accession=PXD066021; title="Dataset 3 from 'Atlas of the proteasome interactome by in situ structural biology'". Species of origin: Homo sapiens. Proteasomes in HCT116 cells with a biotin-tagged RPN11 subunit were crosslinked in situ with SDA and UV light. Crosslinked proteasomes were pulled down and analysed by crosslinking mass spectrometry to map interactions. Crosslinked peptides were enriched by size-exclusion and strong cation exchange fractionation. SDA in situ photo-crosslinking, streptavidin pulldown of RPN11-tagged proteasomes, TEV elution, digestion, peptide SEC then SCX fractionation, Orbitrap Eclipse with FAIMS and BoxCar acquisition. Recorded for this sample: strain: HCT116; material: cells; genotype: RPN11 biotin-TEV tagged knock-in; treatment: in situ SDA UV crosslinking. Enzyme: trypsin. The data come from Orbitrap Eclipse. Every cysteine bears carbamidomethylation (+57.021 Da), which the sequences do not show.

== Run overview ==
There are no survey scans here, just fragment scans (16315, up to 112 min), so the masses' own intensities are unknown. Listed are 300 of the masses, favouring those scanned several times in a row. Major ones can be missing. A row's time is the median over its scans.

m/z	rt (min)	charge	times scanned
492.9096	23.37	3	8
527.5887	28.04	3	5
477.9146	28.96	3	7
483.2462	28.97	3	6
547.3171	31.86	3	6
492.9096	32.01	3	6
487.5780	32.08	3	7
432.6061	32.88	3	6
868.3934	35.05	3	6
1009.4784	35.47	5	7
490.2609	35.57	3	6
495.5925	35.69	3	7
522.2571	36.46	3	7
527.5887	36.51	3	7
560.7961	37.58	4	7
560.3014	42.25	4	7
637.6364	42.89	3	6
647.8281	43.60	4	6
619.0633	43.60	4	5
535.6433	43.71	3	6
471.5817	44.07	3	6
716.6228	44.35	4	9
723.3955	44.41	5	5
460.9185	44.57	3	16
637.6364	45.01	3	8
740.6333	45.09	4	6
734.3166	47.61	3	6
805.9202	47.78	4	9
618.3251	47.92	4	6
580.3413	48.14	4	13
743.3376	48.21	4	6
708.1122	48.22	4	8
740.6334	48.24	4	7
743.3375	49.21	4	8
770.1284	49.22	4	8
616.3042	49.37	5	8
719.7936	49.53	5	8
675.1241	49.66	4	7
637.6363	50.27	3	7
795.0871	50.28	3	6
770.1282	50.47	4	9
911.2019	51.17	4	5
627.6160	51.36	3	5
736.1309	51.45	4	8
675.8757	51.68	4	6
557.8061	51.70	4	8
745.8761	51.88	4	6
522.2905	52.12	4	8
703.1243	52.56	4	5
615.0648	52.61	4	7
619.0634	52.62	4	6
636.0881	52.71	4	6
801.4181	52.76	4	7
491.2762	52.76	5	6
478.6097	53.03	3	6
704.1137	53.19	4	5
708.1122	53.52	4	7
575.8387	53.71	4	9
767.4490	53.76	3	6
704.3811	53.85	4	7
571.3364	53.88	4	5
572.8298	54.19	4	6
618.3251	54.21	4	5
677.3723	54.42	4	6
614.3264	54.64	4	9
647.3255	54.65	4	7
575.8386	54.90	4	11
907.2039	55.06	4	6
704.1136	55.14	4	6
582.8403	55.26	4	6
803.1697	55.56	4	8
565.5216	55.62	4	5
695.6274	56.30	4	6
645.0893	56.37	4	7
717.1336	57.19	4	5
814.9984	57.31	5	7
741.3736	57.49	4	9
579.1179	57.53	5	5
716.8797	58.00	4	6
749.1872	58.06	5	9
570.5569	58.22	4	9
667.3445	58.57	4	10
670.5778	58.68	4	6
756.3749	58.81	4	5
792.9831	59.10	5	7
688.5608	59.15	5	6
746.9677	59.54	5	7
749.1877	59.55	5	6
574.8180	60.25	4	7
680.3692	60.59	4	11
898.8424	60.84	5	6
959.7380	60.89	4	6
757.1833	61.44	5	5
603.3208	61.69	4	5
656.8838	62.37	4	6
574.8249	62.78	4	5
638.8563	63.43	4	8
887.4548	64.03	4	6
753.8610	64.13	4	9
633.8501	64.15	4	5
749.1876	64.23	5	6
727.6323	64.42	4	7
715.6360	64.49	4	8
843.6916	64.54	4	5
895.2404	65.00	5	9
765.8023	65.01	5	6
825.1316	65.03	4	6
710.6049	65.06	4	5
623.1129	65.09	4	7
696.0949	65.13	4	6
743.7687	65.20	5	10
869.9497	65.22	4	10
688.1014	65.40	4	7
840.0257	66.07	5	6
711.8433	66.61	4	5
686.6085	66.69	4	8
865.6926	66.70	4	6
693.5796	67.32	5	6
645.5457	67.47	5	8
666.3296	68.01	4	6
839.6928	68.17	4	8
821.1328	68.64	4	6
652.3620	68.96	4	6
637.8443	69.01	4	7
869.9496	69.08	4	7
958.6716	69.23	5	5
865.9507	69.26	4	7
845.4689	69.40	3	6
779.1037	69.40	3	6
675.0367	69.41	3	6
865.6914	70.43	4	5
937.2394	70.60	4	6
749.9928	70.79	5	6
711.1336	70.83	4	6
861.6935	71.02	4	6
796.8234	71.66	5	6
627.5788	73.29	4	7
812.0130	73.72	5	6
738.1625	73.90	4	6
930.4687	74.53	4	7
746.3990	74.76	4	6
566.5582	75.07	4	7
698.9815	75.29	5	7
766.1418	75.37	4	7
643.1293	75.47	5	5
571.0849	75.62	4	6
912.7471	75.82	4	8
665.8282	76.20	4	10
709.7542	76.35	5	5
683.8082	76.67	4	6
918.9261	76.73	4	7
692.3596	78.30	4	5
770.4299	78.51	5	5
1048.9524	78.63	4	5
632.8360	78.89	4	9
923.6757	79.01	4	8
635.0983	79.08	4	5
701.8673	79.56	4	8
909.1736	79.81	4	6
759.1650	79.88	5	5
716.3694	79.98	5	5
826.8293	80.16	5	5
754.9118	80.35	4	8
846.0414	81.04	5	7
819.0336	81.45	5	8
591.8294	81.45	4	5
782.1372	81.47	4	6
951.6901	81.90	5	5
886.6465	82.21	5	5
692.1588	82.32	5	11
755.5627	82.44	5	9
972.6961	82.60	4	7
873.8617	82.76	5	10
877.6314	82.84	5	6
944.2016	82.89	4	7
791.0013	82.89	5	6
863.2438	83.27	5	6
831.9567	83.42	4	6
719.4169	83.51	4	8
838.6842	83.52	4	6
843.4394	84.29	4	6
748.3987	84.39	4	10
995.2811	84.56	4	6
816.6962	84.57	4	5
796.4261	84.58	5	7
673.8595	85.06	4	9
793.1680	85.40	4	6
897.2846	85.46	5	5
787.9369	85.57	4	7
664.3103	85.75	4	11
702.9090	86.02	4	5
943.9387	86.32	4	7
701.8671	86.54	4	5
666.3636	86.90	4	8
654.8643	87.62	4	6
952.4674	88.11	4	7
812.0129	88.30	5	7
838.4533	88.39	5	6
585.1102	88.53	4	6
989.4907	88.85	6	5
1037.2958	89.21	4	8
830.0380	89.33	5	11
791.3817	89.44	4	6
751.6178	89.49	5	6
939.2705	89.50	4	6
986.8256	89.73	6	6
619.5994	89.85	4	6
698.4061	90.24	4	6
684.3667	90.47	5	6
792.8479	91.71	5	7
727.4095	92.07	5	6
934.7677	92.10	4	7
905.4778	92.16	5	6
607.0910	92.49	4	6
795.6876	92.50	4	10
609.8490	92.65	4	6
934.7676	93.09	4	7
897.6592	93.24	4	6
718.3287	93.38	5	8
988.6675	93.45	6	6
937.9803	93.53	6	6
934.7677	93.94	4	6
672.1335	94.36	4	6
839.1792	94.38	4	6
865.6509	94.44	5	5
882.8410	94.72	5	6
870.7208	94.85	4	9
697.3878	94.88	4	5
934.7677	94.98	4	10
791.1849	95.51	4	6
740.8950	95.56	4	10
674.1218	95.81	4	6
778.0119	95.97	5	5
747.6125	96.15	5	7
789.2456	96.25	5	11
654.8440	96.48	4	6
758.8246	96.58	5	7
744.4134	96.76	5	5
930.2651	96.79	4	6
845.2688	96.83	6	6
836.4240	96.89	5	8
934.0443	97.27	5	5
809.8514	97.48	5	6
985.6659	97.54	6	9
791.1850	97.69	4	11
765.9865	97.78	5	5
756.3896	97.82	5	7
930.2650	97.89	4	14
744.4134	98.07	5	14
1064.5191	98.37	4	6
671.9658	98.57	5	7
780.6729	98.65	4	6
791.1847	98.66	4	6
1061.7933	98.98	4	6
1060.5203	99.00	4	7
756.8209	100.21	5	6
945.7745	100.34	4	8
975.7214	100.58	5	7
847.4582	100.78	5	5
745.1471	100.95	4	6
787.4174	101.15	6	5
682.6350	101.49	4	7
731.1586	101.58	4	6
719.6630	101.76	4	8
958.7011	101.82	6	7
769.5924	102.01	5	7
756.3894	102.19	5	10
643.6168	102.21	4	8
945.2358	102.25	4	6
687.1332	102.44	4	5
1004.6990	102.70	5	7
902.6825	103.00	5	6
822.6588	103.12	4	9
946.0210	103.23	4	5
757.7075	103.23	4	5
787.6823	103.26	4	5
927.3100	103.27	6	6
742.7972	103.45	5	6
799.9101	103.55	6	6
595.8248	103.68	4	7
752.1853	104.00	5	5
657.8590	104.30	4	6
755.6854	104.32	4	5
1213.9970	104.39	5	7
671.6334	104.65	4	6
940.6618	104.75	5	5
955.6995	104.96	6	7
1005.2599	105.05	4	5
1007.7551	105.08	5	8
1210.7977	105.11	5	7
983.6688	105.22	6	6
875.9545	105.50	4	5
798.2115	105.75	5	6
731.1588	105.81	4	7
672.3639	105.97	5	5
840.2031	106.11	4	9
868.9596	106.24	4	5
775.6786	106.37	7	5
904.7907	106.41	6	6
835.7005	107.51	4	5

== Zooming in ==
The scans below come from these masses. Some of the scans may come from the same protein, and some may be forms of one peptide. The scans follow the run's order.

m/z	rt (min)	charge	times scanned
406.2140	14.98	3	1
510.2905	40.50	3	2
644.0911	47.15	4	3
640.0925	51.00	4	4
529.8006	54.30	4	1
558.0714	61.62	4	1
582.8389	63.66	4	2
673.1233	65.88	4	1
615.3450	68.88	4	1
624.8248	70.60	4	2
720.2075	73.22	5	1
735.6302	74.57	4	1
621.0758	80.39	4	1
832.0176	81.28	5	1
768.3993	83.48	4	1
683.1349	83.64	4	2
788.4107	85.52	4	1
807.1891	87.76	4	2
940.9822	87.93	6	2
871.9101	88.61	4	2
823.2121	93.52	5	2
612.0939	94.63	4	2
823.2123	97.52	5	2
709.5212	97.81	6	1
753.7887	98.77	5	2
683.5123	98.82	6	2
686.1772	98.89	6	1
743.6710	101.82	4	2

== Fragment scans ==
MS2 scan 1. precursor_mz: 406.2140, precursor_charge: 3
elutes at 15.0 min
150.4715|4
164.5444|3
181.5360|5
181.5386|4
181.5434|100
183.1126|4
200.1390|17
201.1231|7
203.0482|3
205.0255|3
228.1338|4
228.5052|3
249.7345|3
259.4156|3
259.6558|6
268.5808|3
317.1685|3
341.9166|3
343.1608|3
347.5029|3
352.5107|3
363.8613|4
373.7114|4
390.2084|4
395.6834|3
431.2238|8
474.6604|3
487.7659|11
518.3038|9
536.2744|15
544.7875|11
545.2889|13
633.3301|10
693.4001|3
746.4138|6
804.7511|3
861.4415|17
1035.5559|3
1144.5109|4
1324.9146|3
Best hit: GANIDLDSQRK [99%]
Protein: 26S proteasome regulatory subunit 6A (PSMC3, P17980)
Fragment assignments: 518.30 (y4); 259.66 (y4^2); 633.33 (y5 +D); 317.17 (y5^2); 746.41 (y6 +L); 373.71 (y6^2); 861.44 (y7 +D); 431.22 (y7^2); 487.77 (y8^2 +I); 544.79 (y9^2 +N); 536.27 (y9-NH3^2); 343.16 (NID internal); 545.29 (y9^2 isotope)

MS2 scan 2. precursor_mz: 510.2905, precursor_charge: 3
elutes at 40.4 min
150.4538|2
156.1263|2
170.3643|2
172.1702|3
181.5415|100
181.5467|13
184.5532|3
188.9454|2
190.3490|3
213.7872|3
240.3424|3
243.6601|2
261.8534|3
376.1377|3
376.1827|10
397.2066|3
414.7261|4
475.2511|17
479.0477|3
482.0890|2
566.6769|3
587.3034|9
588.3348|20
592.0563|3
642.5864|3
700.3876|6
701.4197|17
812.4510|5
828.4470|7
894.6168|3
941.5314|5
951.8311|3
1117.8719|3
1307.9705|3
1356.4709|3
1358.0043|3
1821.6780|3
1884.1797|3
Best hit: SKIEELQLIVNDK [99%]
Protein: 26S proteasome regulatory subunit 8 (PSMC5, P62195)
Fragment assignments: 376.18 (y3 +NDK); 475.25 (y4 +V); 588.33 (y5 +I); 701.42 (y6 +L); 587.30 (b5); 700.39 (b6 +L); 828.45 (b7 +Q); 414.73 (b7^2); 941.53 (b8 +L); 812.45 (y7-NH3)

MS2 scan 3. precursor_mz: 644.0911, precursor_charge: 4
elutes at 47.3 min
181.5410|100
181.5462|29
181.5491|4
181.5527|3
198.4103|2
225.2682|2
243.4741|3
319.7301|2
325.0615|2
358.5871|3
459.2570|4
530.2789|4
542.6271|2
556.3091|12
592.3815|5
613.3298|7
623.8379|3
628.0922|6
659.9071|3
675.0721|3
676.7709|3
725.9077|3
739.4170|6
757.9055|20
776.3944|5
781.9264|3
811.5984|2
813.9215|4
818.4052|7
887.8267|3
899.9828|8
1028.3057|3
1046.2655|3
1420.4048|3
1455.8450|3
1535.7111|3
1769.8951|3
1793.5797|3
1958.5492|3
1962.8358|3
Best hit: EKFENLGIQPPKGVLM(ox)YGPPGTGK [90%]
Protein: 26S proteasome regulatory subunit 6A (PSMC3, P17980)
Fragment assignments: 459.26 (y5); 556.31 (y6 +P); 613.33 (y7 +G); 776.39 (y8 +Y); 757.91 (y15^2); 818.41 (b7); 530.28 (b9^2 +IQ); 725.91 (y15-CH4SO^2); 628.09 (precursor-CH4SO^4); 592.38 (PPKGVL internal)

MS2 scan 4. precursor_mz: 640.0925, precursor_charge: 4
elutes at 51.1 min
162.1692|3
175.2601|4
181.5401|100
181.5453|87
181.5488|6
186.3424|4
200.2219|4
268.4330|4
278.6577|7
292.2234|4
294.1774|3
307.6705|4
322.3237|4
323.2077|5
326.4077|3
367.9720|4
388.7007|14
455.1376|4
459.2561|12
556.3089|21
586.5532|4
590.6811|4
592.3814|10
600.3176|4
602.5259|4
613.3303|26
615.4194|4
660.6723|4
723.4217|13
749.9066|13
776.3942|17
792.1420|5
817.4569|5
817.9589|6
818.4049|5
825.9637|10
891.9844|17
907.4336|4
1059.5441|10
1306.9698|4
Against scan 3, the neutral mass is about 15.99 Da lighter. Shared peaks include that scan's b7, y5, y6, y7 and y8. Moved by the same mass, divided by the ion's charge: scan 3's y15^2 to 749.91.
Best hit: EKFENLGIQPPKGVLMYGPPGTGK [90%]
Protein: 26S proteasome regulatory subunit 6A (PSMC3, P17980)
Fragment assignments: 459.26 (y5); 556.31 (y6 +P); 278.66 (y6^2); 613.33 (y7 +G); 776.39 (y8 +Y); 388.70 (y8^2); 907.43 (y9 +M); 749.91 (y15^2); 818.40 (b7); 1059.54 (b9 +IQ); 825.96 (b15^2); 817.46 (b15-NH3^2); 323.21 (PPK internal); 592.38 (PPKGVL internal); 817.96 (b15-NH3^2 isotope)

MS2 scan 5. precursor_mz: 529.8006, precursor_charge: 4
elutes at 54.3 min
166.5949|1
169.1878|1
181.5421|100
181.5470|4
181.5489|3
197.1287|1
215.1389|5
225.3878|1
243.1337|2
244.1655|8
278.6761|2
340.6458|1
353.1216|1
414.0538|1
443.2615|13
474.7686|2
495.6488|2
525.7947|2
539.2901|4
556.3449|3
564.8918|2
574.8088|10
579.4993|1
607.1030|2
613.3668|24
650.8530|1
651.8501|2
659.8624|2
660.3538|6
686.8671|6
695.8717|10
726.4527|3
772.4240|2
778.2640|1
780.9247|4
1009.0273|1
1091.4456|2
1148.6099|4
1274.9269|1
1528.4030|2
Best hit: ELPVKHPELFEALGIAQPK [90%]
Protein: 26S proteasome regulatory subunit 8 (PSMC5, P62195)
Fragment assignments: 244.17 (y2 +PK); 443.26 (y4 +AQ); 556.34 (y5 +I); 278.68 (y5^2); 613.37 (y6 +G); 726.45 (y7 +L); 243.13 (b2 +EL); 660.35 (b11^2); 695.87 (b12^2 +A); 780.92 (b14^2 +LG); 686.87 (b12-H2O^2); 215.14 (a2)

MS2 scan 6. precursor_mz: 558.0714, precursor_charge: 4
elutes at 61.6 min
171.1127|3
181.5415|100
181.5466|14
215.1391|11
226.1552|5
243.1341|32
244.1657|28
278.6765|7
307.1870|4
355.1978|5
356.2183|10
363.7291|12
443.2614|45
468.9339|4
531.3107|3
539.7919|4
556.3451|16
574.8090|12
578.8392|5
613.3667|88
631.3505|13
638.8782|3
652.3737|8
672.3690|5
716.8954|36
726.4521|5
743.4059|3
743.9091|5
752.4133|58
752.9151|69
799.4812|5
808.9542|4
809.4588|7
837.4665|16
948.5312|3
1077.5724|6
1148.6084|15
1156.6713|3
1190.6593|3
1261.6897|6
Compared with scan 5, this peptide measures about 113.08 Da heavier. The peaks in common include that scan's y2, y4, y5, y5^2, y6 and y7. Moved by the same mass, divided by the ion's charge: that scan's b2 to 356.22 (b3 here), b11^2 to 716.90 (b12^2 here), b12^2 to 752.41 (b13^2 here), b14^2 to 837.47 (b15^2 here).
Best hit: IELPVKHPELFEALGIAQPK [99%]
Protein: 26S proteasome regulatory subunit 8 (PSMC5, P62195)
Fragment assignments: 244.17 (y2 +PK); 443.26 (y4 +AQ); 556.35 (y5 +I); 278.68 (y5^2); 613.37 (y6 +G); 307.19 (y6^2); 726.45 (y7 +L); 363.73 (y7^2); 243.13 (b2 +IE); 356.22 (b3 +L); 1156.67 (b10); 578.84 (b10^2); 652.37 (b11^2 +F); 716.90 (b12^2 +E); 752.41 (b13^2 +A); 808.95 (b14^2 +L); 837.47 (b15^2 +G); 226.16 (y2-H2O); 355.20 (y3-NH3); 799.48 (b7-H2O); 743.41 (b13-H2O^2); 215.14 (a2); 171.11 (LG internal); 743.91 (b13-H2O^2 isotope); 752.92 (b13^2 isotope); 809.46 (b14^2 isotope)

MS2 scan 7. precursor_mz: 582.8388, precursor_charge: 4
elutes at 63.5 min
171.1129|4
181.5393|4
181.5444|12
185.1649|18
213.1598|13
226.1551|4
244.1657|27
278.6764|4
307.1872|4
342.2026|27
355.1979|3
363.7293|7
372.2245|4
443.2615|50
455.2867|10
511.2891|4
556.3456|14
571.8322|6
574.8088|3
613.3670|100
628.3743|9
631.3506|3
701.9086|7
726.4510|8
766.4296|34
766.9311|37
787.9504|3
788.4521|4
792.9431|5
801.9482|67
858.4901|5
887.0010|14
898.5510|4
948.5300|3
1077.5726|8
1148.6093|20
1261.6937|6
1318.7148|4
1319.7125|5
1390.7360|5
Relative to scan 6, the neutral mass is about 99.07 Da heavier. The peaks in common include scan 6's y2, y4, y5, y5^2, y6, y6^2, y7 and y7^2. Shifted by that mass, divided by the ion's charge: that scan's b2 to 342.20 (b3 here), b3 to 455.29 (b4 here), b10^2 to 628.37 (b11^2 here), b11^2 to 701.91 (b12^2 here), b12^2 to 766.43 (b13^2 here).
Best hit: VIELPVKHPELFEALGIAQPK [99%]
Protein: 26S proteasome regulatory subunit 8 (PSMC5, P62195)
Fragment assignments: 244.17 (y2 +PK); 372.22 (y3 +Q); 443.26 (y4 +A); 556.35 (y5 +I); 278.68 (y5^2); 613.37 (y6 +G); 307.19 (y6^2); 726.45 (y7 +L); 363.73 (y7^2); 213.16 (b2 +VI); 342.20 (b3 +E); 455.29 (b4 +L); 571.83 (b10^2); 628.37 (b11^2 +L); 701.91 (b12^2 +F); 766.43 (b13^2 +E); 511.29 (b13^3); 801.95 (b14^2 +A); 858.49 (b15^2 +L); 887.00 (b16^2 +G); 226.16 (y2-H2O); 355.20 (y3-NH3); 898.55 (b8-H2O); 792.94 (b14-H2O^2); 185.16 (a2); 171.11 (LG internal); 766.93 (b13^2 isotope)

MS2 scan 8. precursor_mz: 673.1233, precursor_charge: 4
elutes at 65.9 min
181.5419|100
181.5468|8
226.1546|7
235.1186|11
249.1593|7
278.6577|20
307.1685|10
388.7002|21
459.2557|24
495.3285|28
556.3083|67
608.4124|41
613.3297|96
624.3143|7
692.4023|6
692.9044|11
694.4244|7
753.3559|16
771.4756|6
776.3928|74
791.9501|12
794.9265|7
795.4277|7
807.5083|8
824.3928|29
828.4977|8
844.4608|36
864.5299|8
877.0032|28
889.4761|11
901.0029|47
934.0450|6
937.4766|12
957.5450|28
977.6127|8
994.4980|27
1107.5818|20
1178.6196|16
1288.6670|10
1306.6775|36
Best hit: HPELFEALGIAQPKGVLLYGPPGTGK [99%]
Protein: 26S proteasome regulatory subunit 8 (PSMC5, P62195)
Fragment assignments: 459.26 (y5); 556.31 (y6 +P); 278.66 (y6^2); 613.33 (y7 +G); 307.17 (y7^2); 776.39 (y8 +Y); 388.70 (y8^2); 889.48 (y9 +L); 692.40 (y14^2); 791.95 (y16^2 +AQ); 877.00 (y18^2 +GI); 235.12 (b2 +HP); 624.31 (b5 +ELF); 753.36 (b6 +E); 824.39 (b7 +A); 937.48 (b8 +L); 994.50 (b9 +G); 1107.58 (b10 +I); 1178.62 (b11 +A); 1306.68 (b12 +Q); 794.93 (b15^2 +PKG); 844.46 (b16^2 +V); 901.00 (b17^2 +L); 957.55 (b18^2 +L); 1288.67 (b12-H2O); 226.15 (PK internal); 495.33 (PKGVL internal); 608.41 (PKGVLL internal); 795.43 (b15^2 isotope)

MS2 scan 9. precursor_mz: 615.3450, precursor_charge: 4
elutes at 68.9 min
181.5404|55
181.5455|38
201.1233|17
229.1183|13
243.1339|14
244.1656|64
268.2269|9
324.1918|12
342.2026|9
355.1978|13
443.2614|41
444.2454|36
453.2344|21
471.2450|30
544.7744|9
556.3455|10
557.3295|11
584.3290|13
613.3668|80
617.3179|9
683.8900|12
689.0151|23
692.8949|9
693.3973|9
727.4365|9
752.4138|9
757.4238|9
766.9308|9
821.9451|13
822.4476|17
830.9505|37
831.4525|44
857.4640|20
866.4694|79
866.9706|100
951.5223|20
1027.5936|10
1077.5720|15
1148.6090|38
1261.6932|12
Best hit: EVIELPVKHPELFEALGIAQ(deam)PK [40%] or EVIELPVKHPELFEALGIAQPK via the M+1 peak [15%]
Either deamidation, or the instrument picked a heavier isotope.
Protein: 26S proteasome regulatory subunit 8 (PSMC5, P62195), if the peptide is right
Fragment assignments, assuming the first: 244.17 (y2 +PK); 444.25 (y4 +AQ(deam)); 557.33 (y5 +I); 727.44 (y7 +LG); 229.12 (b2 +EV); 342.20 (b3 +I); 471.25 (b4 +E); 584.33 (b5 +L); 692.89 (b12^2); 830.95 (b14^2 +FE); 866.47 (b15^2 +A); 951.52 (b17^2 +LG); 355.20 (y3-H2O); 831.45 (y15-NH3^2); 324.19 (b3-H2O); 453.23 (b4-H2O); 1027.59 (b9-H2O); 683.89 (b12-H2O^2); 757.42 (b13-H2O^2); 821.95 (b14-H2O^2); 857.46 (b15-H2O^2); 201.12 (a2); 243.13 (IE internal); 693.40 (b12^2 isotope); 822.45 (b14-H2O^2 isotope); 866.97 (b15^2 isotope)

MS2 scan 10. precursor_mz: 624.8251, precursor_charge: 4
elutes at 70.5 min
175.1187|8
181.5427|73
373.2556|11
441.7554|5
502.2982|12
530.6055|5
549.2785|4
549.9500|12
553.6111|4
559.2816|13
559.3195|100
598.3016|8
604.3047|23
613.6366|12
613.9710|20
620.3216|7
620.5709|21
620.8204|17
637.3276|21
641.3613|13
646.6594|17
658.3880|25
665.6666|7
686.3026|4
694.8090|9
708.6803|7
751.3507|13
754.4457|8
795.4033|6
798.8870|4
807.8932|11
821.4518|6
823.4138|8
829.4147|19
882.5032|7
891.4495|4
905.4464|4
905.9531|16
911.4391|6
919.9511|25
Best hit: LLREELQLLQEQGSYVGEVVR, carrying a calcium ion in place of two protons (+37.947 Da) at an undetermined site [90%]
Protein: 26S proteasome regulatory subunit 8 (PSMC5, P62195)
Fragment assignments: 175.12 (y1 +R); 373.26 (y3 +VV); 502.30 (y4 +E); 559.32 (y5 +G); 658.39 (y6 +V); 821.45 (y7 +Y); 694.81 (y12^2); 751.35 (y13^2 +L); 807.89 (y14^2 +L); 641.36 (b5); 754.45 (b6 +L); 882.50 (b7 +Q); 441.76 (b7^2); 919.95 (b15^2); 891.45 (y8-NH3); 686.30 (y12-NH3^2); 798.89 (y14-H2O^2); 829.41 (b14-H2O^2); 911.44 (b15-NH3^2); 620.32 (precursor-H2O^4); 620.57 (precursor-NH3^4); 620.82 (precursor-NH3^4 isotope)

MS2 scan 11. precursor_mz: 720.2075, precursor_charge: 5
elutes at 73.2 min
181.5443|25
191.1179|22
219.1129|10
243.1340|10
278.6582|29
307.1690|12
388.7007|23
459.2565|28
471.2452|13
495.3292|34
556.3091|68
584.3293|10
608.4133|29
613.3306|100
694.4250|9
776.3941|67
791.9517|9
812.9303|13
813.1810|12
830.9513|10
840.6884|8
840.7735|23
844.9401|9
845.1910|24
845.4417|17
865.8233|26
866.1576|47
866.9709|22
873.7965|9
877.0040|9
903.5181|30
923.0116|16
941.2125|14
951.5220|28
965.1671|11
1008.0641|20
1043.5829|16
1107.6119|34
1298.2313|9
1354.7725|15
Compared with scan 8, the neutral mass is about 907.54 Da heavier. The peaks in common include that scan's y6, y6^2, y7, y7^2, y8, y8^2, y16^2 and y18^2. Moved by the same mass, divided by the ion's charge: that scan's b16^2 to 1298.23 (b24^2 here), b17^2 to 1354.77 (b25^2 here).
Best hit: EVIELPVKHPELFEALGIAQPKGVLLYGPPGTGK [90%]
Protein: 26S proteasome regulatory subunit 8 (PSMC5, P62195)
Fragment assignments: 459.26 (y5); 556.31 (y6 +P); 278.66 (y6^2); 613.33 (y7 +G); 307.17 (y7^2); 776.39 (y8 +Y); 388.70 (y8^2); 791.95 (y16^2); 877.00 (y18^2 +GI); 471.25 (b4); 584.33 (b5 +L); 830.95 (b14^2); 923.01 (b16^2 +AL); 951.52 (b17^2 +G); 1008.06 (b18^2 +I); 1043.58 (b19^2 +A); 1107.61 (b20^2 +Q); 1298.23 (b24^2); 865.82 (b24^3); 1354.77 (b25^2 +L); 903.52 (b25^3); 941.21 (b26^3 +L); 243.13 (IE internal); 495.33 (PKGVL internal); 608.41 (PKGVLL internal); 866.16 (b24^3 isotope)

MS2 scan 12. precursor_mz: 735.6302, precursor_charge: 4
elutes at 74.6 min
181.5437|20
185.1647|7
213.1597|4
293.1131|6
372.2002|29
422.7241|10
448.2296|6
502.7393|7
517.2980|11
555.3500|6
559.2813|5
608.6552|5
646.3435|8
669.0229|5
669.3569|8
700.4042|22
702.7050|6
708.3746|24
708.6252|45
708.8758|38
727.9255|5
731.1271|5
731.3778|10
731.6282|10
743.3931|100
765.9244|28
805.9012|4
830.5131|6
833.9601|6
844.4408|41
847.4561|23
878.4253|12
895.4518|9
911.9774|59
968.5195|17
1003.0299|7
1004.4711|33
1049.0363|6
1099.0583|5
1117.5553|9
Best hit: VLKDVKFPLMLDMYELCTPELQEK [99%]
Protein: Ubiquitin carboxyl-terminal hydrolase 14 (USP14, P54578)
Fragment assignments: 517.30 (y4); 646.34 (y5 +E); 743.39 (y6 +P); 372.20 (y6^2); 844.44 (y7 +T); 422.72 (y7^2); 1004.47 (y8 +C); 502.74 (y8^2); 1117.56 (y9 +L); 559.28 (y9^2); 213.16 (b2 +VL); 555.35 (b5 +KDV); 830.51 (b7 +KF); 700.40 (b12^2); 765.92 (b13^2 +M); 847.46 (b14^2 +Y); 911.98 (b15^2 +E); 968.52 (b16^2 +L); 1099.06 (b18^2 +CT); 185.16 (a2); 731.13 (precursor-H2O^4); 731.38 (precursor-NH3^4); 293.11 (YE internal); 731.63 (precursor-NH3^4 isotope)

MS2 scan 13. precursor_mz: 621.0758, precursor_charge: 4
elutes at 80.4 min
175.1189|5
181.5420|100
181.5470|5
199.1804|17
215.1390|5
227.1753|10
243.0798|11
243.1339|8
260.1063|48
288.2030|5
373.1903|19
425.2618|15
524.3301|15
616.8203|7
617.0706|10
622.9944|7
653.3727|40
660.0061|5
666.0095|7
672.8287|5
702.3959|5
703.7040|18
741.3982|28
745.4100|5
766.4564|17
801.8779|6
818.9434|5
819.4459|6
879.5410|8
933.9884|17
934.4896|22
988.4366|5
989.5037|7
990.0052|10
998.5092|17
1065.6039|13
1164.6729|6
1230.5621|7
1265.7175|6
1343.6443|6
Best hit: MQLLETEFSHTVGELIEVHLR [99%]
Protein: Mitotic spindle assembly checkpoint protein MAD1 (MAD1L1, Q9Y6D9)
Fragment assignments: 175.12 (y1 +R); 288.20 (y2 +L); 425.26 (y3 +H); 524.33 (y4 +V); 653.37 (y5 +E); 766.46 (y6 +I); 879.54 (y7 +L); 1065.60 (y9 +GE); 1164.67 (y10 +V); 1265.72 (y11 +T); 745.41 (y13^2 +SH); 818.94 (y14^2 +F); 933.99 (y16^2 +TE); 622.99 (y16^3); 998.51 (y17^2 +E); 666.01 (y17^3); 703.70 (y18^3 +L); 741.40 (y19^3 +L); 260.11 (b2 +MQ); 373.19 (b3 +L); 801.88 (b14^2); 989.50 (y17-H2O^2); 990.01 (y17-NH3^2); 243.08 (b2-NH3); 616.82 (precursor-NH3^4); 199.18 (LL-CO internal); 215.14 (LE-CO internal); 227.18 (LL internal); 243.13 (LE internal); 617.07 (precursor-NH3^4 isotope); 819.45 (y14^2 isotope); 934.49 (y16^2 isotope)

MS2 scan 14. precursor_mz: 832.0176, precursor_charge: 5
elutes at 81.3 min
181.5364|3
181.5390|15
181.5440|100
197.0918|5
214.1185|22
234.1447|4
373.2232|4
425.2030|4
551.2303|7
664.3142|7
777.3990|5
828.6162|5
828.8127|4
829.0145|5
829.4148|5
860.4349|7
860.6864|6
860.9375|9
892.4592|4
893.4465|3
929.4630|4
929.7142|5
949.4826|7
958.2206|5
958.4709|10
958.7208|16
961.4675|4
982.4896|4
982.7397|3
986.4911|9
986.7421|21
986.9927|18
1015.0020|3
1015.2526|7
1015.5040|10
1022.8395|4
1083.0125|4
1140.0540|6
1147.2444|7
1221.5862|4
Best hit: VNIDFEPFKPINTSLYLCDNKFHTEALTALLSDDSK [60%]
Protein: Eukaryotic peptide chain release factor subunit 1 (ETF1, P62495), if the peptide is right
Fragment assignments: 234.14 (y2 +SK); 551.23 (y5 +SDD); 664.31 (y6 +L); 777.40 (y7 +L); 949.48 (y9 +TA); 1083.01 (y19^2); 1022.84 (y27^3); 214.12 (b2 +VN); 197.09 (b2-NH3); 425.20 (b4-NH3); 828.62 (precursor-NH3^5); 828.81 (precursor-NH3^5 isotope); 829.01 (precursor-NH3^5 2nd isotope)

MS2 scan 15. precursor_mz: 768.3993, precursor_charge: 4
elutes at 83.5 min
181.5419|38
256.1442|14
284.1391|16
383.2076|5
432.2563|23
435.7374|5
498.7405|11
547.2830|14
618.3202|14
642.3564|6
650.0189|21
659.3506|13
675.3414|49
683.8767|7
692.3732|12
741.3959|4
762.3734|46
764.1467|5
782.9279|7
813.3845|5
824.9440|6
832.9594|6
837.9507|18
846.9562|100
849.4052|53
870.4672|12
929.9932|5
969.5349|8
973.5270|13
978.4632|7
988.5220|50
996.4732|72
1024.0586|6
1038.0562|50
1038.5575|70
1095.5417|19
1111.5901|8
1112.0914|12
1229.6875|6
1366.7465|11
Best hit: TRDLGVLDVIFHPTQPWVFSSGADGTVR [99%]
Protein: Ribosome biogenesis protein BOP1 (BOP1, Q14137)
Fragment assignments: 432.26 (y4); 547.28 (y5 +D); 618.32 (y6 +A); 675.34 (y7 +G); 762.37 (y8 +S); 849.41 (y9 +S); 996.47 (y10 +F); 498.74 (y10^2); 1095.54 (y11 +V); 642.36 (b6); 870.47 (b8 +LD); 435.74 (b8^2); 969.53 (b9 +V); 1229.69 (b11 +IF); 1366.75 (b12 +H); 683.88 (b12^2); 782.93 (b14^2 +PT); 846.96 (b15^2 +Q); 988.52 (b17^2 +PW); 659.35 (b17^3); 1038.06 (b18^2 +V); 692.37 (b18^3); 1111.59 (b19^2 +F); 741.40 (b19^3); 978.46 (y10-H2O); 837.95 (b15-H2O^2); 764.15 (precursor-NH3^4); 256.14 (PW-CO internal); 284.14 (PW internal); 383.21 (PWV internal); 1038.56 (b18^2 isotope); 1112.09 (b19^2 isotope)

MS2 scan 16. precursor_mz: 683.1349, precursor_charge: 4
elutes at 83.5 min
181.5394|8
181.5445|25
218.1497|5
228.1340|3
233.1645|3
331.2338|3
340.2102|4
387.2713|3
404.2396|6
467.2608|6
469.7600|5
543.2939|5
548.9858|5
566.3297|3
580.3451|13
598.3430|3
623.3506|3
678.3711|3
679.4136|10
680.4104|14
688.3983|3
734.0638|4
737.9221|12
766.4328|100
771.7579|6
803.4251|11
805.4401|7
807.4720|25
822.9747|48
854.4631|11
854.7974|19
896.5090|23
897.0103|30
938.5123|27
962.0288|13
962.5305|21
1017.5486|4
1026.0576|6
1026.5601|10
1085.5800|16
Best hit: LAGPQLVQMFIGDGAKLVRDAFALAK [90%]
Protein: 26S proteasome regulatory subunit 6A (PSMC3, P17980)
Fragment assignments: 218.15 (y2 +AK); 331.23 (y3 +L); 680.41 (y13^2); 737.92 (y14^2 +D); 766.43 (y15^2 +G); 822.97 (y16^2 +I); 548.99 (y16^3); 896.51 (y17^2 +F); 962.03 (y18^2 +M); 1026.06 (y19^2 +Q); 467.26 (b5); 580.35 (b6 +L); 679.41 (b7 +V); 807.47 (b8 +Q); 938.51 (b9 +M); 1085.58 (b10 +F); 1017.55 (y19-NH3^2); 228.13 (VQ internal); 566.33 (PQLVQ internal); 897.01 (y17^2 isotope); 962.53 (y18^2 isotope); 1026.56 (y19^2 isotope)

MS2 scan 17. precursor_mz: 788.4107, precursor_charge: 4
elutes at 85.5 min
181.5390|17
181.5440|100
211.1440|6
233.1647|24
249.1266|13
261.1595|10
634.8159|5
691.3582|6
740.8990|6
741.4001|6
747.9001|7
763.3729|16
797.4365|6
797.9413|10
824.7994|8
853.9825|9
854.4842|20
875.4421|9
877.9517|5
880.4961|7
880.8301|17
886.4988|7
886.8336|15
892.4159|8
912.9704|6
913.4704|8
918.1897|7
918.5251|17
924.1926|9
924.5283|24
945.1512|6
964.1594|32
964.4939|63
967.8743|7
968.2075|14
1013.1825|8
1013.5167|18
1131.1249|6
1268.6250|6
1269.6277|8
Best hit: IFGPIWNRDNIACVILTFKEPFGTEGR [90%]
Protein: Glucose-6-phosphate 1-dehydrogenase (G6PD, P11413)
Fragment assignments: 763.37 (y7); 892.42 (y8 +E); 1268.63 (y11 +TFK); 634.82 (y11^2); 691.36 (y12^2 +L); 747.90 (y13^2 +I); 797.44 (y14^2 +V); 912.97 (y16^2 +AC); 945.15 (y24^3); 964.16 (y25^3 +G); 1013.18 (y26^3 +F); 261.16 (b2 +IF); 233.16 (a2); 797.94 (y14^2 isotope); 913.47 (y16^2 isotope); 964.49 (y25^3 isotope); 1013.52 (y26^3 isotope); 1269.63 (y11 isotope)

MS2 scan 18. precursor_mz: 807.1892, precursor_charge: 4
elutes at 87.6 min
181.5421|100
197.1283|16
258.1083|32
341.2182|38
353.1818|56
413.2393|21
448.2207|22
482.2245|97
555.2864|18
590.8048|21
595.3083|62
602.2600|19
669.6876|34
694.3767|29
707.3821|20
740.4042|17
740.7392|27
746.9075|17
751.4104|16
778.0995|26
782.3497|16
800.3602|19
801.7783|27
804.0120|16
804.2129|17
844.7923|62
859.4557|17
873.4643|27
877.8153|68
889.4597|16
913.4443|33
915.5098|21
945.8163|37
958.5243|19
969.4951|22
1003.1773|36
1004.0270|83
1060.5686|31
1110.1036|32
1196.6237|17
Best hit: (pyro)-QIQELVEAIVLPMNHKEKFENLGIQPPK [90%]
Protein: 26S proteasome regulatory subunit 6A (PSMC3, P17980)
Fragment assignments: 341.22 (y3 +PPK); 1004.03 (y17^2); 669.69 (y17^3); 1060.57 (y18^2 +L); 707.38 (y18^3); 1110.10 (y19^2 +V); 740.40 (y19^3); 778.10 (y20^3 +I); 801.78 (y21^3 +A); 844.79 (y22^3 +E); 877.82 (y23^3 +V); 915.51 (y24^3 +L); 958.52 (y25^3 +E); 353.18 (b3 +(pyro)-QIQ); 482.22 (b4 +E); 595.31 (b5 +L); 694.38 (b6 +V); 197.13 (a2); 258.11 (QE internal); 413.24 (LVEA internal); 740.74 (y19^3 isotope)
Apparently also in the isolation window: QCELAPTLLTAM(ox)EGKPQPQQDSLMHLLIPTLFHMK, charge 5, m/z 807.41; its peaks: 602.26 (b5); 800.36 (b7); 873.46 (y7); 913.44 (b8)

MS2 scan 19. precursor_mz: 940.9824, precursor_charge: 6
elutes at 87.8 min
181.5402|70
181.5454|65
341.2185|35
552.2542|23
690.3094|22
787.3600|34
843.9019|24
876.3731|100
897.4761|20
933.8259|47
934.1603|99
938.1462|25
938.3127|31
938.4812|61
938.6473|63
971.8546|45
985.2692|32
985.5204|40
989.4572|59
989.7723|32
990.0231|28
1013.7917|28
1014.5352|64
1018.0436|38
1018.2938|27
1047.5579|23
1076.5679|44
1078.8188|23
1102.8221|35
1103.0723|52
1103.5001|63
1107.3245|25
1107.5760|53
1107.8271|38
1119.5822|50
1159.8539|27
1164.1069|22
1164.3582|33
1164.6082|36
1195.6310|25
Best hit: none found

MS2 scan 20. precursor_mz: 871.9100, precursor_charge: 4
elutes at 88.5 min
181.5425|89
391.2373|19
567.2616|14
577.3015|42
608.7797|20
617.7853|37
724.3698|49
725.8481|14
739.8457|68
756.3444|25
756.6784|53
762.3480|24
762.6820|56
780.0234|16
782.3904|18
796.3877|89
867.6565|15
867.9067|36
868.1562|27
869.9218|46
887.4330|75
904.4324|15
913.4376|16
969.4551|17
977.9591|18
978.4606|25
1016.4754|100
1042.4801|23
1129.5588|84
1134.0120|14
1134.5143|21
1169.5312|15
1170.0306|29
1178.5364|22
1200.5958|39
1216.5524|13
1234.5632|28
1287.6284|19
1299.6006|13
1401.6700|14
Best hit: SAALHGLCHDATPFIFSEENSALEYFGEMLK [99%]
Protein: DNA-directed RNA polymerase I subunit RPA2 (POLR1B, Q9H9Y6)
Fragment assignments: 391.24 (y3 +MLK); 577.30 (y5 +GE); 724.37 (y6 +F); 887.43 (y7 +Y); 1016.48 (y8 +E); 1129.56 (y9 +L); 1200.60 (y10 +A); 1287.63 (y11 +S); 1401.67 (y12 +N); 567.26 (b11^2); 1234.56 (b12 +T); 617.79 (b12^2); 739.85 (b14^2 +PF); 796.39 (b15^2 +I); 869.92 (b16^2 +F); 913.44 (b17^2 +S); 977.96 (b18^2 +E); 1042.48 (b19^2 +E); 762.35 (b21^3 +NS); 1178.54 (b22^2 +A); 1299.60 (b24^2 +LE); 1216.55 (b12-H2O); 608.78 (b12-H2O^2); 904.43 (b17-H2O^2); 1134.01 (b21-H2O^2); 1134.51 (b21-NH3^2); 1169.53 (b22-H2O^2); 1170.03 (b22-NH3^2); 867.66 (precursor-NH3^4); 762.68 (b21^3 isotope); 867.91 (precursor-NH3^4 isotope); 868.16 (precursor-NH3^4 2nd isotope); 978.46 (b18^2 isotope)

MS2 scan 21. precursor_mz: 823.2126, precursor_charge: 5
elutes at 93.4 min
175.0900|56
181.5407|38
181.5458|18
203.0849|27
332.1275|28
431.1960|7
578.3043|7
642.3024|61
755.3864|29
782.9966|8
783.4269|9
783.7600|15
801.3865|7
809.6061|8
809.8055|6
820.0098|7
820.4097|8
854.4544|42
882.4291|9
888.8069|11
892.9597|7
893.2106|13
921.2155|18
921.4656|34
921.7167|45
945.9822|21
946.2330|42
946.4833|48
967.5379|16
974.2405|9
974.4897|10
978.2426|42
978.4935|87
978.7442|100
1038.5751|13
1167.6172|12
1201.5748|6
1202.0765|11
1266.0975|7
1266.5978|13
Best hit: AMEVDERPTEQYSDIGGLDKQIQELVEAIVLPM(ox)NHK [90%]
Protein: 26S proteasome regulatory subunit 6A (PSMC3, P17980)
Fragment assignments: 642.30 (y5); 755.39 (y6 +L); 854.45 (y7 +V); 967.54 (y8 +I); 1038.58 (y9 +A); 1167.62 (y10 +E); 783.43 (y21^3); 203.08 (b2 +AM); 332.13 (b3 +E); 431.20 (b4 +V); 578.30 (y5-CH4SO); 175.09 (a2); 783.76 (y21^3 isotope)

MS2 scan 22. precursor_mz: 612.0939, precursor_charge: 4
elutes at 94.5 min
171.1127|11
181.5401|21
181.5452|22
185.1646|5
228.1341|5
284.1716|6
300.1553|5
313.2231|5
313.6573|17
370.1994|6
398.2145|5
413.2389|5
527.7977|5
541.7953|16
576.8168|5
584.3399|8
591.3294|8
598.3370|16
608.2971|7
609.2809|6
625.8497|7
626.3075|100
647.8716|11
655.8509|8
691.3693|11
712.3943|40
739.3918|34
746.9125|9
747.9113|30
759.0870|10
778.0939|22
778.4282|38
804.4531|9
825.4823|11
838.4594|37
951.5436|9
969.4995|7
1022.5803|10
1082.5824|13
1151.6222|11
Best hit: IGGLDKQIQELVEAIVLPMNHK [99%]
Protein: 26S proteasome regulatory subunit 6A (PSMC3, P17980)
Fragment assignments: 284.17 (y2 +HK); 398.21 (y3 +N); 626.31 (y5 +PM); 313.66 (y5^2); 739.39 (y6 +L); 370.20 (y6^2); 838.46 (y7 +V); 951.54 (y8 +I); 1022.58 (y9 +A); 1151.62 (y10 +E); 625.85 (y11^2 +V); 746.91 (y13^2 +EL); 759.09 (y20^3); 778.09 (y21^3 +G); 171.11 (b2 +IG); 228.13 (b3 +G); 584.34 (b6 +LDK); 712.39 (b7 +Q); 825.48 (b8 +I); 1082.58 (b10 +QE); 541.80 (b10^2); 598.34 (b11^2 +L); 647.87 (b12^2 +V); 747.91 (b14^2 +EA); 804.45 (b15^2 +I); 609.28 (y5-NH3); 300.16 (VEA internal); 413.24 (LVEA internal); 778.43 (y21^3 isotope)

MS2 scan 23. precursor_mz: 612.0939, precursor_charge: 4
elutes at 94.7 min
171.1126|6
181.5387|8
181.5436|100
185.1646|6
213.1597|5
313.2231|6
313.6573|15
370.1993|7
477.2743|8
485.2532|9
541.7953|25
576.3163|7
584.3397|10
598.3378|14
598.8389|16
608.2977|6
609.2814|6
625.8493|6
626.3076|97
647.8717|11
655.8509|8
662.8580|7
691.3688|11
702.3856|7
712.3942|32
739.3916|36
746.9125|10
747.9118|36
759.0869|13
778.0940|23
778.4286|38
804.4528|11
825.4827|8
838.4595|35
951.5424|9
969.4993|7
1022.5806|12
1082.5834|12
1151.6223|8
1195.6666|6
The same precursor as scan 22 and at about the same time. Recurring here: scan 22's y7, y8, y9, y10, y11^2, y13^2, y20^3 and y21^3.
Best hit: IGGLDKQIQELVEAIVLPMNHK [99%]
Protein: 26S proteasome regulatory subunit 6A (PSMC3, P17980)
Fragment assignments: 626.31 (y5); 313.66 (y5^2); 739.39 (y6 +L); 370.20 (y6^2); 838.46 (y7 +V); 951.54 (y8 +I); 1022.58 (y9 +A); 1151.62 (y10 +E); 576.32 (y10^2); 625.85 (y11^2 +V); 746.91 (y13^2 +EL); 702.39 (y18^3); 759.09 (y20^3 +GL); 778.09 (y21^3 +G); 171.11 (b2 +IG); 584.34 (b6); 712.39 (b7 +Q); 825.48 (b8 +I); 477.27 (b9^2 +Q); 1082.58 (b10 +E); 541.80 (b10^2); 1195.67 (b11 +L); 598.34 (b11^2); 647.87 (b12^2 +V); 747.91 (b14^2 +EA); 804.45 (b15^2 +I); 609.28 (y5-NH3); 185.16 (LV-CO internal); 213.16 (LV internal); 598.84 (b11^2 isotope); 778.43 (y21^3 isotope)

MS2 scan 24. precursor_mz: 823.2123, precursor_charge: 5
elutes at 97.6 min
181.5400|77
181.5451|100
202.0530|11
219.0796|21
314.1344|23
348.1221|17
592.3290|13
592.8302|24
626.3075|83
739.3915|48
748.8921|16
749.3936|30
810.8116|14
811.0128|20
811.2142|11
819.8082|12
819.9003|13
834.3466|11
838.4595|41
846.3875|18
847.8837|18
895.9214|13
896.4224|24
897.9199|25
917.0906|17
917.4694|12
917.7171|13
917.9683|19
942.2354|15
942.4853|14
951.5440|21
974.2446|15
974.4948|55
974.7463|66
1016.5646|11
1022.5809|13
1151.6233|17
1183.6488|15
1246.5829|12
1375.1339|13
Relative to scan 22, the neutral mass is about 1666.68 Da heavier. Shared peaks include scan 22's y5, y6, y7, y8, y9 and y10. Shifted by that mass, divided by the ion's charge: that scan's b10^2 to 1375.13 (b24^2 here).
Best hit: AM(ox)EVDERPTEQYSDIGGLDKQIQELVEAIVLPMNHK [90%]
Protein: 26S proteasome regulatory subunit 6A (PSMC3, P17980)
Fragment assignments: 626.31 (y5); 739.39 (y6 +L); 838.46 (y7 +V); 951.54 (y8 +I); 1022.58 (y9 +A); 1151.62 (y10 +E); 219.08 (b2 +AM(ox)); 348.12 (b3 +E); 834.35 (b14^2); 1246.58 (b22^2); 1375.13 (b24^2 +QE); 917.09 (b24^3); 819.81 (precursor-NH3^5)

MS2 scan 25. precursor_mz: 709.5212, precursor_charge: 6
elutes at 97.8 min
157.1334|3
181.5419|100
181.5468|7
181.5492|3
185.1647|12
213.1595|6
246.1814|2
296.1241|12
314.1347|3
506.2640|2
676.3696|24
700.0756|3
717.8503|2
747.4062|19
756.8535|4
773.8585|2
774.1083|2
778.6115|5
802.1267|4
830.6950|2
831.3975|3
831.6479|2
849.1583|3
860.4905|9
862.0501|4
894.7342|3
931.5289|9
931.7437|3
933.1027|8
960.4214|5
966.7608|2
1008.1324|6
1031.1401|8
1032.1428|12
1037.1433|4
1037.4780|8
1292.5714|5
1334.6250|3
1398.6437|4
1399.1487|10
Best hit: LVSAQFPIDHFTHIFIDEAGHCMEPESLVAIAGLMEVK [90%]
Protein: Helicase MOV-10 (MOV10, Q9HCE1)
Fragment assignments: 246.18 (y2 +VK); 506.26 (y4 +ME); 676.37 (y6 +GL); 747.41 (y7 +A); 860.49 (y8 +I); 931.53 (y9 +A); 213.16 (b2 +LV); 1398.64 (b24^2); 1008.13 (b26^3 +PE); 1037.14 (b27^3 +S); 185.16 (a2); 296.12 (PES-H2O internal); 314.13 (PES internal); 1037.48 (b27^3 isotope); 1399.15 (b24^2 isotope)

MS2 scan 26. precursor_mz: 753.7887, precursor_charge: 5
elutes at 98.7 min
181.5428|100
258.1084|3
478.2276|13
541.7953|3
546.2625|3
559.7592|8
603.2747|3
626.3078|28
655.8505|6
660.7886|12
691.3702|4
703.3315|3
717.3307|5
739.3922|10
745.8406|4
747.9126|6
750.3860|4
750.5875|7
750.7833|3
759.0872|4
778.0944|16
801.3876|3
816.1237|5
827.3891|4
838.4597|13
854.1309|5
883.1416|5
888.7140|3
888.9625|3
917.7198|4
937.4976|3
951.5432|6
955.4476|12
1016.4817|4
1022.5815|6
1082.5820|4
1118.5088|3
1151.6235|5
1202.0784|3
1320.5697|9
Relative to scan 22, the neutral mass is about 1319.56 Da heavier. The peaks in common include that scan's y5, y6, y7, y8, y9, y10, y20^3 and y21^3.
Best hit: VDERPTEQYSDIGGLDKQIQELVEAIVLPMNHK [90%]
Protein: 26S proteasome regulatory subunit 6A (PSMC3, P17980)
Fragment assignments: 626.31 (y5); 739.39 (y6 +L); 838.46 (y7 +V); 951.54 (y8 +I); 1022.58 (y9 +A); 1151.62 (y10 +E); 759.09 (y20^3); 778.09 (y21^3 +G); 854.13 (y23^3 +DI); 883.14 (y24^3 +S); 937.50 (y25^3 +Y); 827.39 (b7); 955.45 (b8 +Q); 478.23 (b8^2); 1118.51 (b9 +Y); 559.76 (b9^2); 603.27 (b10^2 +S); 1320.57 (b11 +D); 660.79 (b11^2); 717.33 (b12^2 +I); 745.84 (b13^2 +G); 1016.48 (b18^2); 801.39 (b21^3 +IQE); 750.39 (precursor-NH3^5); 258.11 (EQ internal); 750.59 (precursor-NH3^5 isotope); 750.78 (precursor-NH3^5 2nd isotope)

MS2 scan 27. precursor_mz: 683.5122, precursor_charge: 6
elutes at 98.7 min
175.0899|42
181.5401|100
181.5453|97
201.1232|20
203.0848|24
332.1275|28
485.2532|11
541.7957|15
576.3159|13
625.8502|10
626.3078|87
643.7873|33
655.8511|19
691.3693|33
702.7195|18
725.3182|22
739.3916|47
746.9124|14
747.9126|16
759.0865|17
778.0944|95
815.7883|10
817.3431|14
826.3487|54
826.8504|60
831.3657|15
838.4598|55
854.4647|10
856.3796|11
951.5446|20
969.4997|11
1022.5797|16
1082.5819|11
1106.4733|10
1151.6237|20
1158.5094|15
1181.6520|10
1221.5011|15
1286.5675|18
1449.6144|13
Relative to scan 24, this peptide measures about 16.00 Da lighter. Shared peaks include scan 24's y5, y6, y7, y8, y9 and y10. Moved by the same mass, divided by the ion's charge: that scan's b2 to 203.08, b3 to 332.13, b14^2 to 826.35.
Best hit: AMEVDERPTEQYSDIGGLDKQIQELVEAIVLPMNHK [90%]
Protein: 26S proteasome regulatory subunit 6A (PSMC3, P17980)
Fragment assignments: 626.31 (y5); 739.39 (y6 +L); 838.46 (y7 +V); 951.54 (y8 +I); 1022.58 (y9 +A); 1151.62 (y10 +E); 576.32 (y10^2); 625.85 (y11^2 +V); 746.91 (y13^2 +EL); 759.09 (y20^3); 778.09 (y21^3 +G); 815.79 (y22^3 +I); 203.08 (b2 +AM); 332.13 (b3 +E); 831.37 (b7); 1158.51 (b10 +PTE); 1286.57 (b11 +Q); 643.79 (b11^2); 725.32 (b12^2 +Y); 826.35 (b14^2 +SD); 817.34 (b14-H2O^2); 175.09 (a2); 826.85 (b14^2 isotope)

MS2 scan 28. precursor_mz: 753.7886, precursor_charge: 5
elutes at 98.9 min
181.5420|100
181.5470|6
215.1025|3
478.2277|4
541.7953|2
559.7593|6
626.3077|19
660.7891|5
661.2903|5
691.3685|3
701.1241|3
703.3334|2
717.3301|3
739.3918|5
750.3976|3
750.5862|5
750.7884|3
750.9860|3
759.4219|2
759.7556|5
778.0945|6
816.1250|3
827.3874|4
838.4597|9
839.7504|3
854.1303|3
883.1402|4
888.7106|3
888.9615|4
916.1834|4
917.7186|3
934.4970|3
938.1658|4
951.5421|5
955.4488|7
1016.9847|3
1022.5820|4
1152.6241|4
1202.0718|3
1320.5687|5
The same precursor as scan 26 and at about the same time. The peaks in common include that scan's y5, y6, y7, y8, y9, y21^3, y23^3 and y24^3.
Best hit: VDERPTEQYSDIGGLDKQIQELVEAIVLPMNHK [90%]
Protein: 26S proteasome regulatory subunit 6A (PSMC3, P17980)
Fragment assignments: 626.31 (y5); 739.39 (y6 +L); 838.46 (y7 +V); 951.54 (y8 +I); 1022.58 (y9 +A); 778.09 (y21^3); 854.13 (y23^3 +DI); 883.14 (y24^3 +S); 215.10 (b2 +VD); 827.39 (b7); 955.45 (b8 +Q); 478.23 (b8^2); 559.76 (b9^2 +Y); 1320.57 (b11 +SD); 660.79 (b11^2); 717.33 (b12^2 +I); 661.29 (b11^2 isotope)

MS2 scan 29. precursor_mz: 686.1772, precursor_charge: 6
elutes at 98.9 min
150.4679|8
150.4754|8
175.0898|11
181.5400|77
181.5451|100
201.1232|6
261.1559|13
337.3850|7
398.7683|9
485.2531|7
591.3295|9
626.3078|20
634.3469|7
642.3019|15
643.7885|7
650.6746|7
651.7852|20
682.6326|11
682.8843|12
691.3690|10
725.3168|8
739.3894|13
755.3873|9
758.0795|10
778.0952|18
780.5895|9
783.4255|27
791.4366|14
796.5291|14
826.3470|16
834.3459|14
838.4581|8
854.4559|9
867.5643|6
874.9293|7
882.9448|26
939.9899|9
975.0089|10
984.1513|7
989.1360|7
Best hit: AMEVDERPTEQYSDIGGLDKQIQELVEAIVLPM(ox)NHK [35%] or AM(ox)EVDERPTEQYSDIGGLDKQIQELVEAIVLPMNHK [25%]
These differ only in where the modification sits.
Protein: 26S proteasome regulatory subunit 6A (PSMC3, P17980), if the peptide is right
Fragment assignments, assuming the first: 642.30 (y5); 755.39 (y6 +L); 854.46 (y7 +V); 783.43 (y21^3); 643.79 (b11^2); 725.32 (b12^2 +Y); 826.35 (b14^2 +SD); 175.09 (a2)

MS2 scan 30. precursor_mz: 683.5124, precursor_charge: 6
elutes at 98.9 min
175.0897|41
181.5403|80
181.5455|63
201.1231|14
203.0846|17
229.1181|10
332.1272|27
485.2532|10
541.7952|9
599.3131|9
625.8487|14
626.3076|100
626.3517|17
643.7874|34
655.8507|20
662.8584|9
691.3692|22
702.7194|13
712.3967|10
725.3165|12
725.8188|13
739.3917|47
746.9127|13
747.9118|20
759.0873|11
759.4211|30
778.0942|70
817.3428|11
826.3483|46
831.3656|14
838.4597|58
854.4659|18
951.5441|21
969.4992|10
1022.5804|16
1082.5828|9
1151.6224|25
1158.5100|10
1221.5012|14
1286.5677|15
Same precursor as scan 27 and at about the same time. Recurring here: that scan's y7, y8, y9, y10, y11^2, y13^2, y20^3 and y21^3.
Best hit: AMEVDERPTEQYSDIGGLDKQIQELVEAIVLPMNHK [90%]
Protein: 26S proteasome regulatory subunit 6A (PSMC3, P17980)
Fragment assignments: 626.31 (y5); 739.39 (y6 +L); 838.46 (y7 +V); 951.54 (y8 +I); 1022.58 (y9 +A); 1151.62 (y10 +E); 625.85 (y11^2 +V); 746.91 (y13^2 +EL); 759.09 (y20^3); 778.09 (y21^3 +G); 203.08 (b2 +AM); 332.13 (b3 +E); 831.37 (b7); 1158.51 (b10 +PTE); 1286.57 (b11 +Q); 643.79 (b11^2); 725.32 (b12^2 +Y); 826.35 (b14^2 +SD); 817.34 (b14-H2O^2); 175.09 (a2); 201.12 (EV-CO internal); 229.12 (EV internal); 626.35 (y11^2 isotope); 725.82 (b12^2 isotope); 759.42 (y20^3 isotope)

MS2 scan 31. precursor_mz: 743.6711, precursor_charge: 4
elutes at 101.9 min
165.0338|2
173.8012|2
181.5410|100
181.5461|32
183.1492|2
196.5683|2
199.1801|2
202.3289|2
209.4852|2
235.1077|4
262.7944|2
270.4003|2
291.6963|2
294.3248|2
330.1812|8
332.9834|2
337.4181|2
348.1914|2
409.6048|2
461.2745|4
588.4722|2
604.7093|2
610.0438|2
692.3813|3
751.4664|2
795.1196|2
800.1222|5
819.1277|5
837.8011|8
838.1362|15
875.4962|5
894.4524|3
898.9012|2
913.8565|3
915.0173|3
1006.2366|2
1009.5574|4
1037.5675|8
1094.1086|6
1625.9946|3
Best hit: FSILGGPILGTSVASHLAELLHEELVLR [60%]
Protein: TATA box-binding protein-associated factor RNA polymerase I subunit C (TAF1C, Q15572), if the peptide is right
Fragment assignments: 915.02 (y16^2); 1037.57 (y19^2 +GTS); 1094.11 (y20^2 +L); 837.80 (y24^3); 875.50 (y25^3 +L); 235.11 (b2 +FS); 348.19 (b3 +I); 461.27 (b4 +L); 330.18 (b3-H2O); 838.14 (y24^3 isotope)

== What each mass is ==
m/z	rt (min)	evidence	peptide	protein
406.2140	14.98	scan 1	GANIDLDSQRK	PSMC3
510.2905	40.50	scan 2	SKIEELQLIVNDK	PSMC5
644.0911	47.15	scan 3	EKFENLGIQPPKGVLM(ox)YGPPGTGK	PSMC3
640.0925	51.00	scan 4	EKFENLGIQPPKGVLMYGPPGTGK	PSMC3
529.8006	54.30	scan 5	ELPVKHPELFEALGIAQPK	PSMC5
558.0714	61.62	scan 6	IELPVKHPELFEALGIAQPK	PSMC5
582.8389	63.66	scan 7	VIELPVKHPELFEALGIAQPK	PSMC5
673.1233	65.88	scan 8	HPELFEALGIAQPKGVLLYGPPGTGK	PSMC5
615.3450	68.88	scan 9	EVIELPVKHPELFEALGIAQ(deam)PK (only a guess)	PSMC5, if the peptide is right
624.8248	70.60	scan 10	LLREELQLLQEQGSYVGEVVR and a calcium ion in place of two protons (+37.947 Da), position not fixed by the fragments	PSMC5
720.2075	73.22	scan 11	EVIELPVKHPELFEALGIAQPKGVLLYGPPGTGK	PSMC5
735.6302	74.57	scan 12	VLKDVKFPLMLDMYELCTPELQEK	USP14
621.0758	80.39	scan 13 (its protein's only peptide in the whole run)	MQLLETEFSHTVGELIEVHLR	MAD1L1 (rests on one peptide)
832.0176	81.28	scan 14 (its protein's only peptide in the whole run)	VNIDFEPFKPINTSLYLCDNKFHTEALTALLSDDSK (uncertain)	ETF1, if the peptide is right (rests on one peptide)
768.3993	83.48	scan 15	TRDLGVLDVIFHPTQPWVFSSGADGTVR	BOP1
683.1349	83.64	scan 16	LAGPQLVQMFIGDGAKLVRDAFALAK	PSMC3
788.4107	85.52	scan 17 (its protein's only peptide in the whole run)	IFGPIWNRDNIACVILTFKEPFGTEGR	G6PD (rests on one peptide)
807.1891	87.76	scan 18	(pyro)-QIQELVEAIVLPMNHKEKFENLGIQPPK	PSMC3
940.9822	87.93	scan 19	unlabelled	-
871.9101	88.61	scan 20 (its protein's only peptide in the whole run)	SAALHGLCHDATPFIFSEENSALEYFGEMLK	POLR1B (rests on one peptide)
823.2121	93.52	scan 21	AMEVDERPTEQYSDIGGLDKQIQELVEAIVLPM(ox)NHK	PSMC3
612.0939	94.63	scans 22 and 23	IGGLDKQIQELVEAIVLPMNHK	PSMC3
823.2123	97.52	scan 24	AM(ox)EVDERPTEQYSDIGGLDKQIQELVEAIVLPMNHK	PSMC3
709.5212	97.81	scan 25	LVSAQFPIDHFTHIFIDEAGHCMEPESLVAIAGLMEVK	MOV10
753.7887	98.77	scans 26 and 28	VDERPTEQYSDIGGLDKQIQELVEAIVLPMNHK	PSMC3
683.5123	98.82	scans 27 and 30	AMEVDERPTEQYSDIGGLDKQIQELVEAIVLPMNHK	PSMC3
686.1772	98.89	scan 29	AMEVDERPTEQYSDIGGLDKQIQELVEAIVLPM(ox)NHK (only a guess)	PSMC3, if the peptide is right
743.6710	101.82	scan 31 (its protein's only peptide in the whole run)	FSILGGPILGTSVASHLAELLHEELVLR (uncertain)	TAF1C, if the peptide is right (rests on one peptide)

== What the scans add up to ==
- Scans 1, 3, 4, 16, 18, 21, 22, 23, 24, 26, 27, 28 and 30: 7 peptides of 26S proteasome regulatory subunit 6A (PSMC3, P17980). These scans cover residues 108-118, 174-233 and 251-276 of its 439 residues. Scan 29 may belong here too.
- Scans 2, 5, 6, 7, 8, 10 and 11: 7 peptides of 26S proteasome regulatory subunit 8 (PSMC5, P62195). These scans cover residues 26-38, 58-78 and 163-196 of its 406 residues. Scan 9 may belong here too.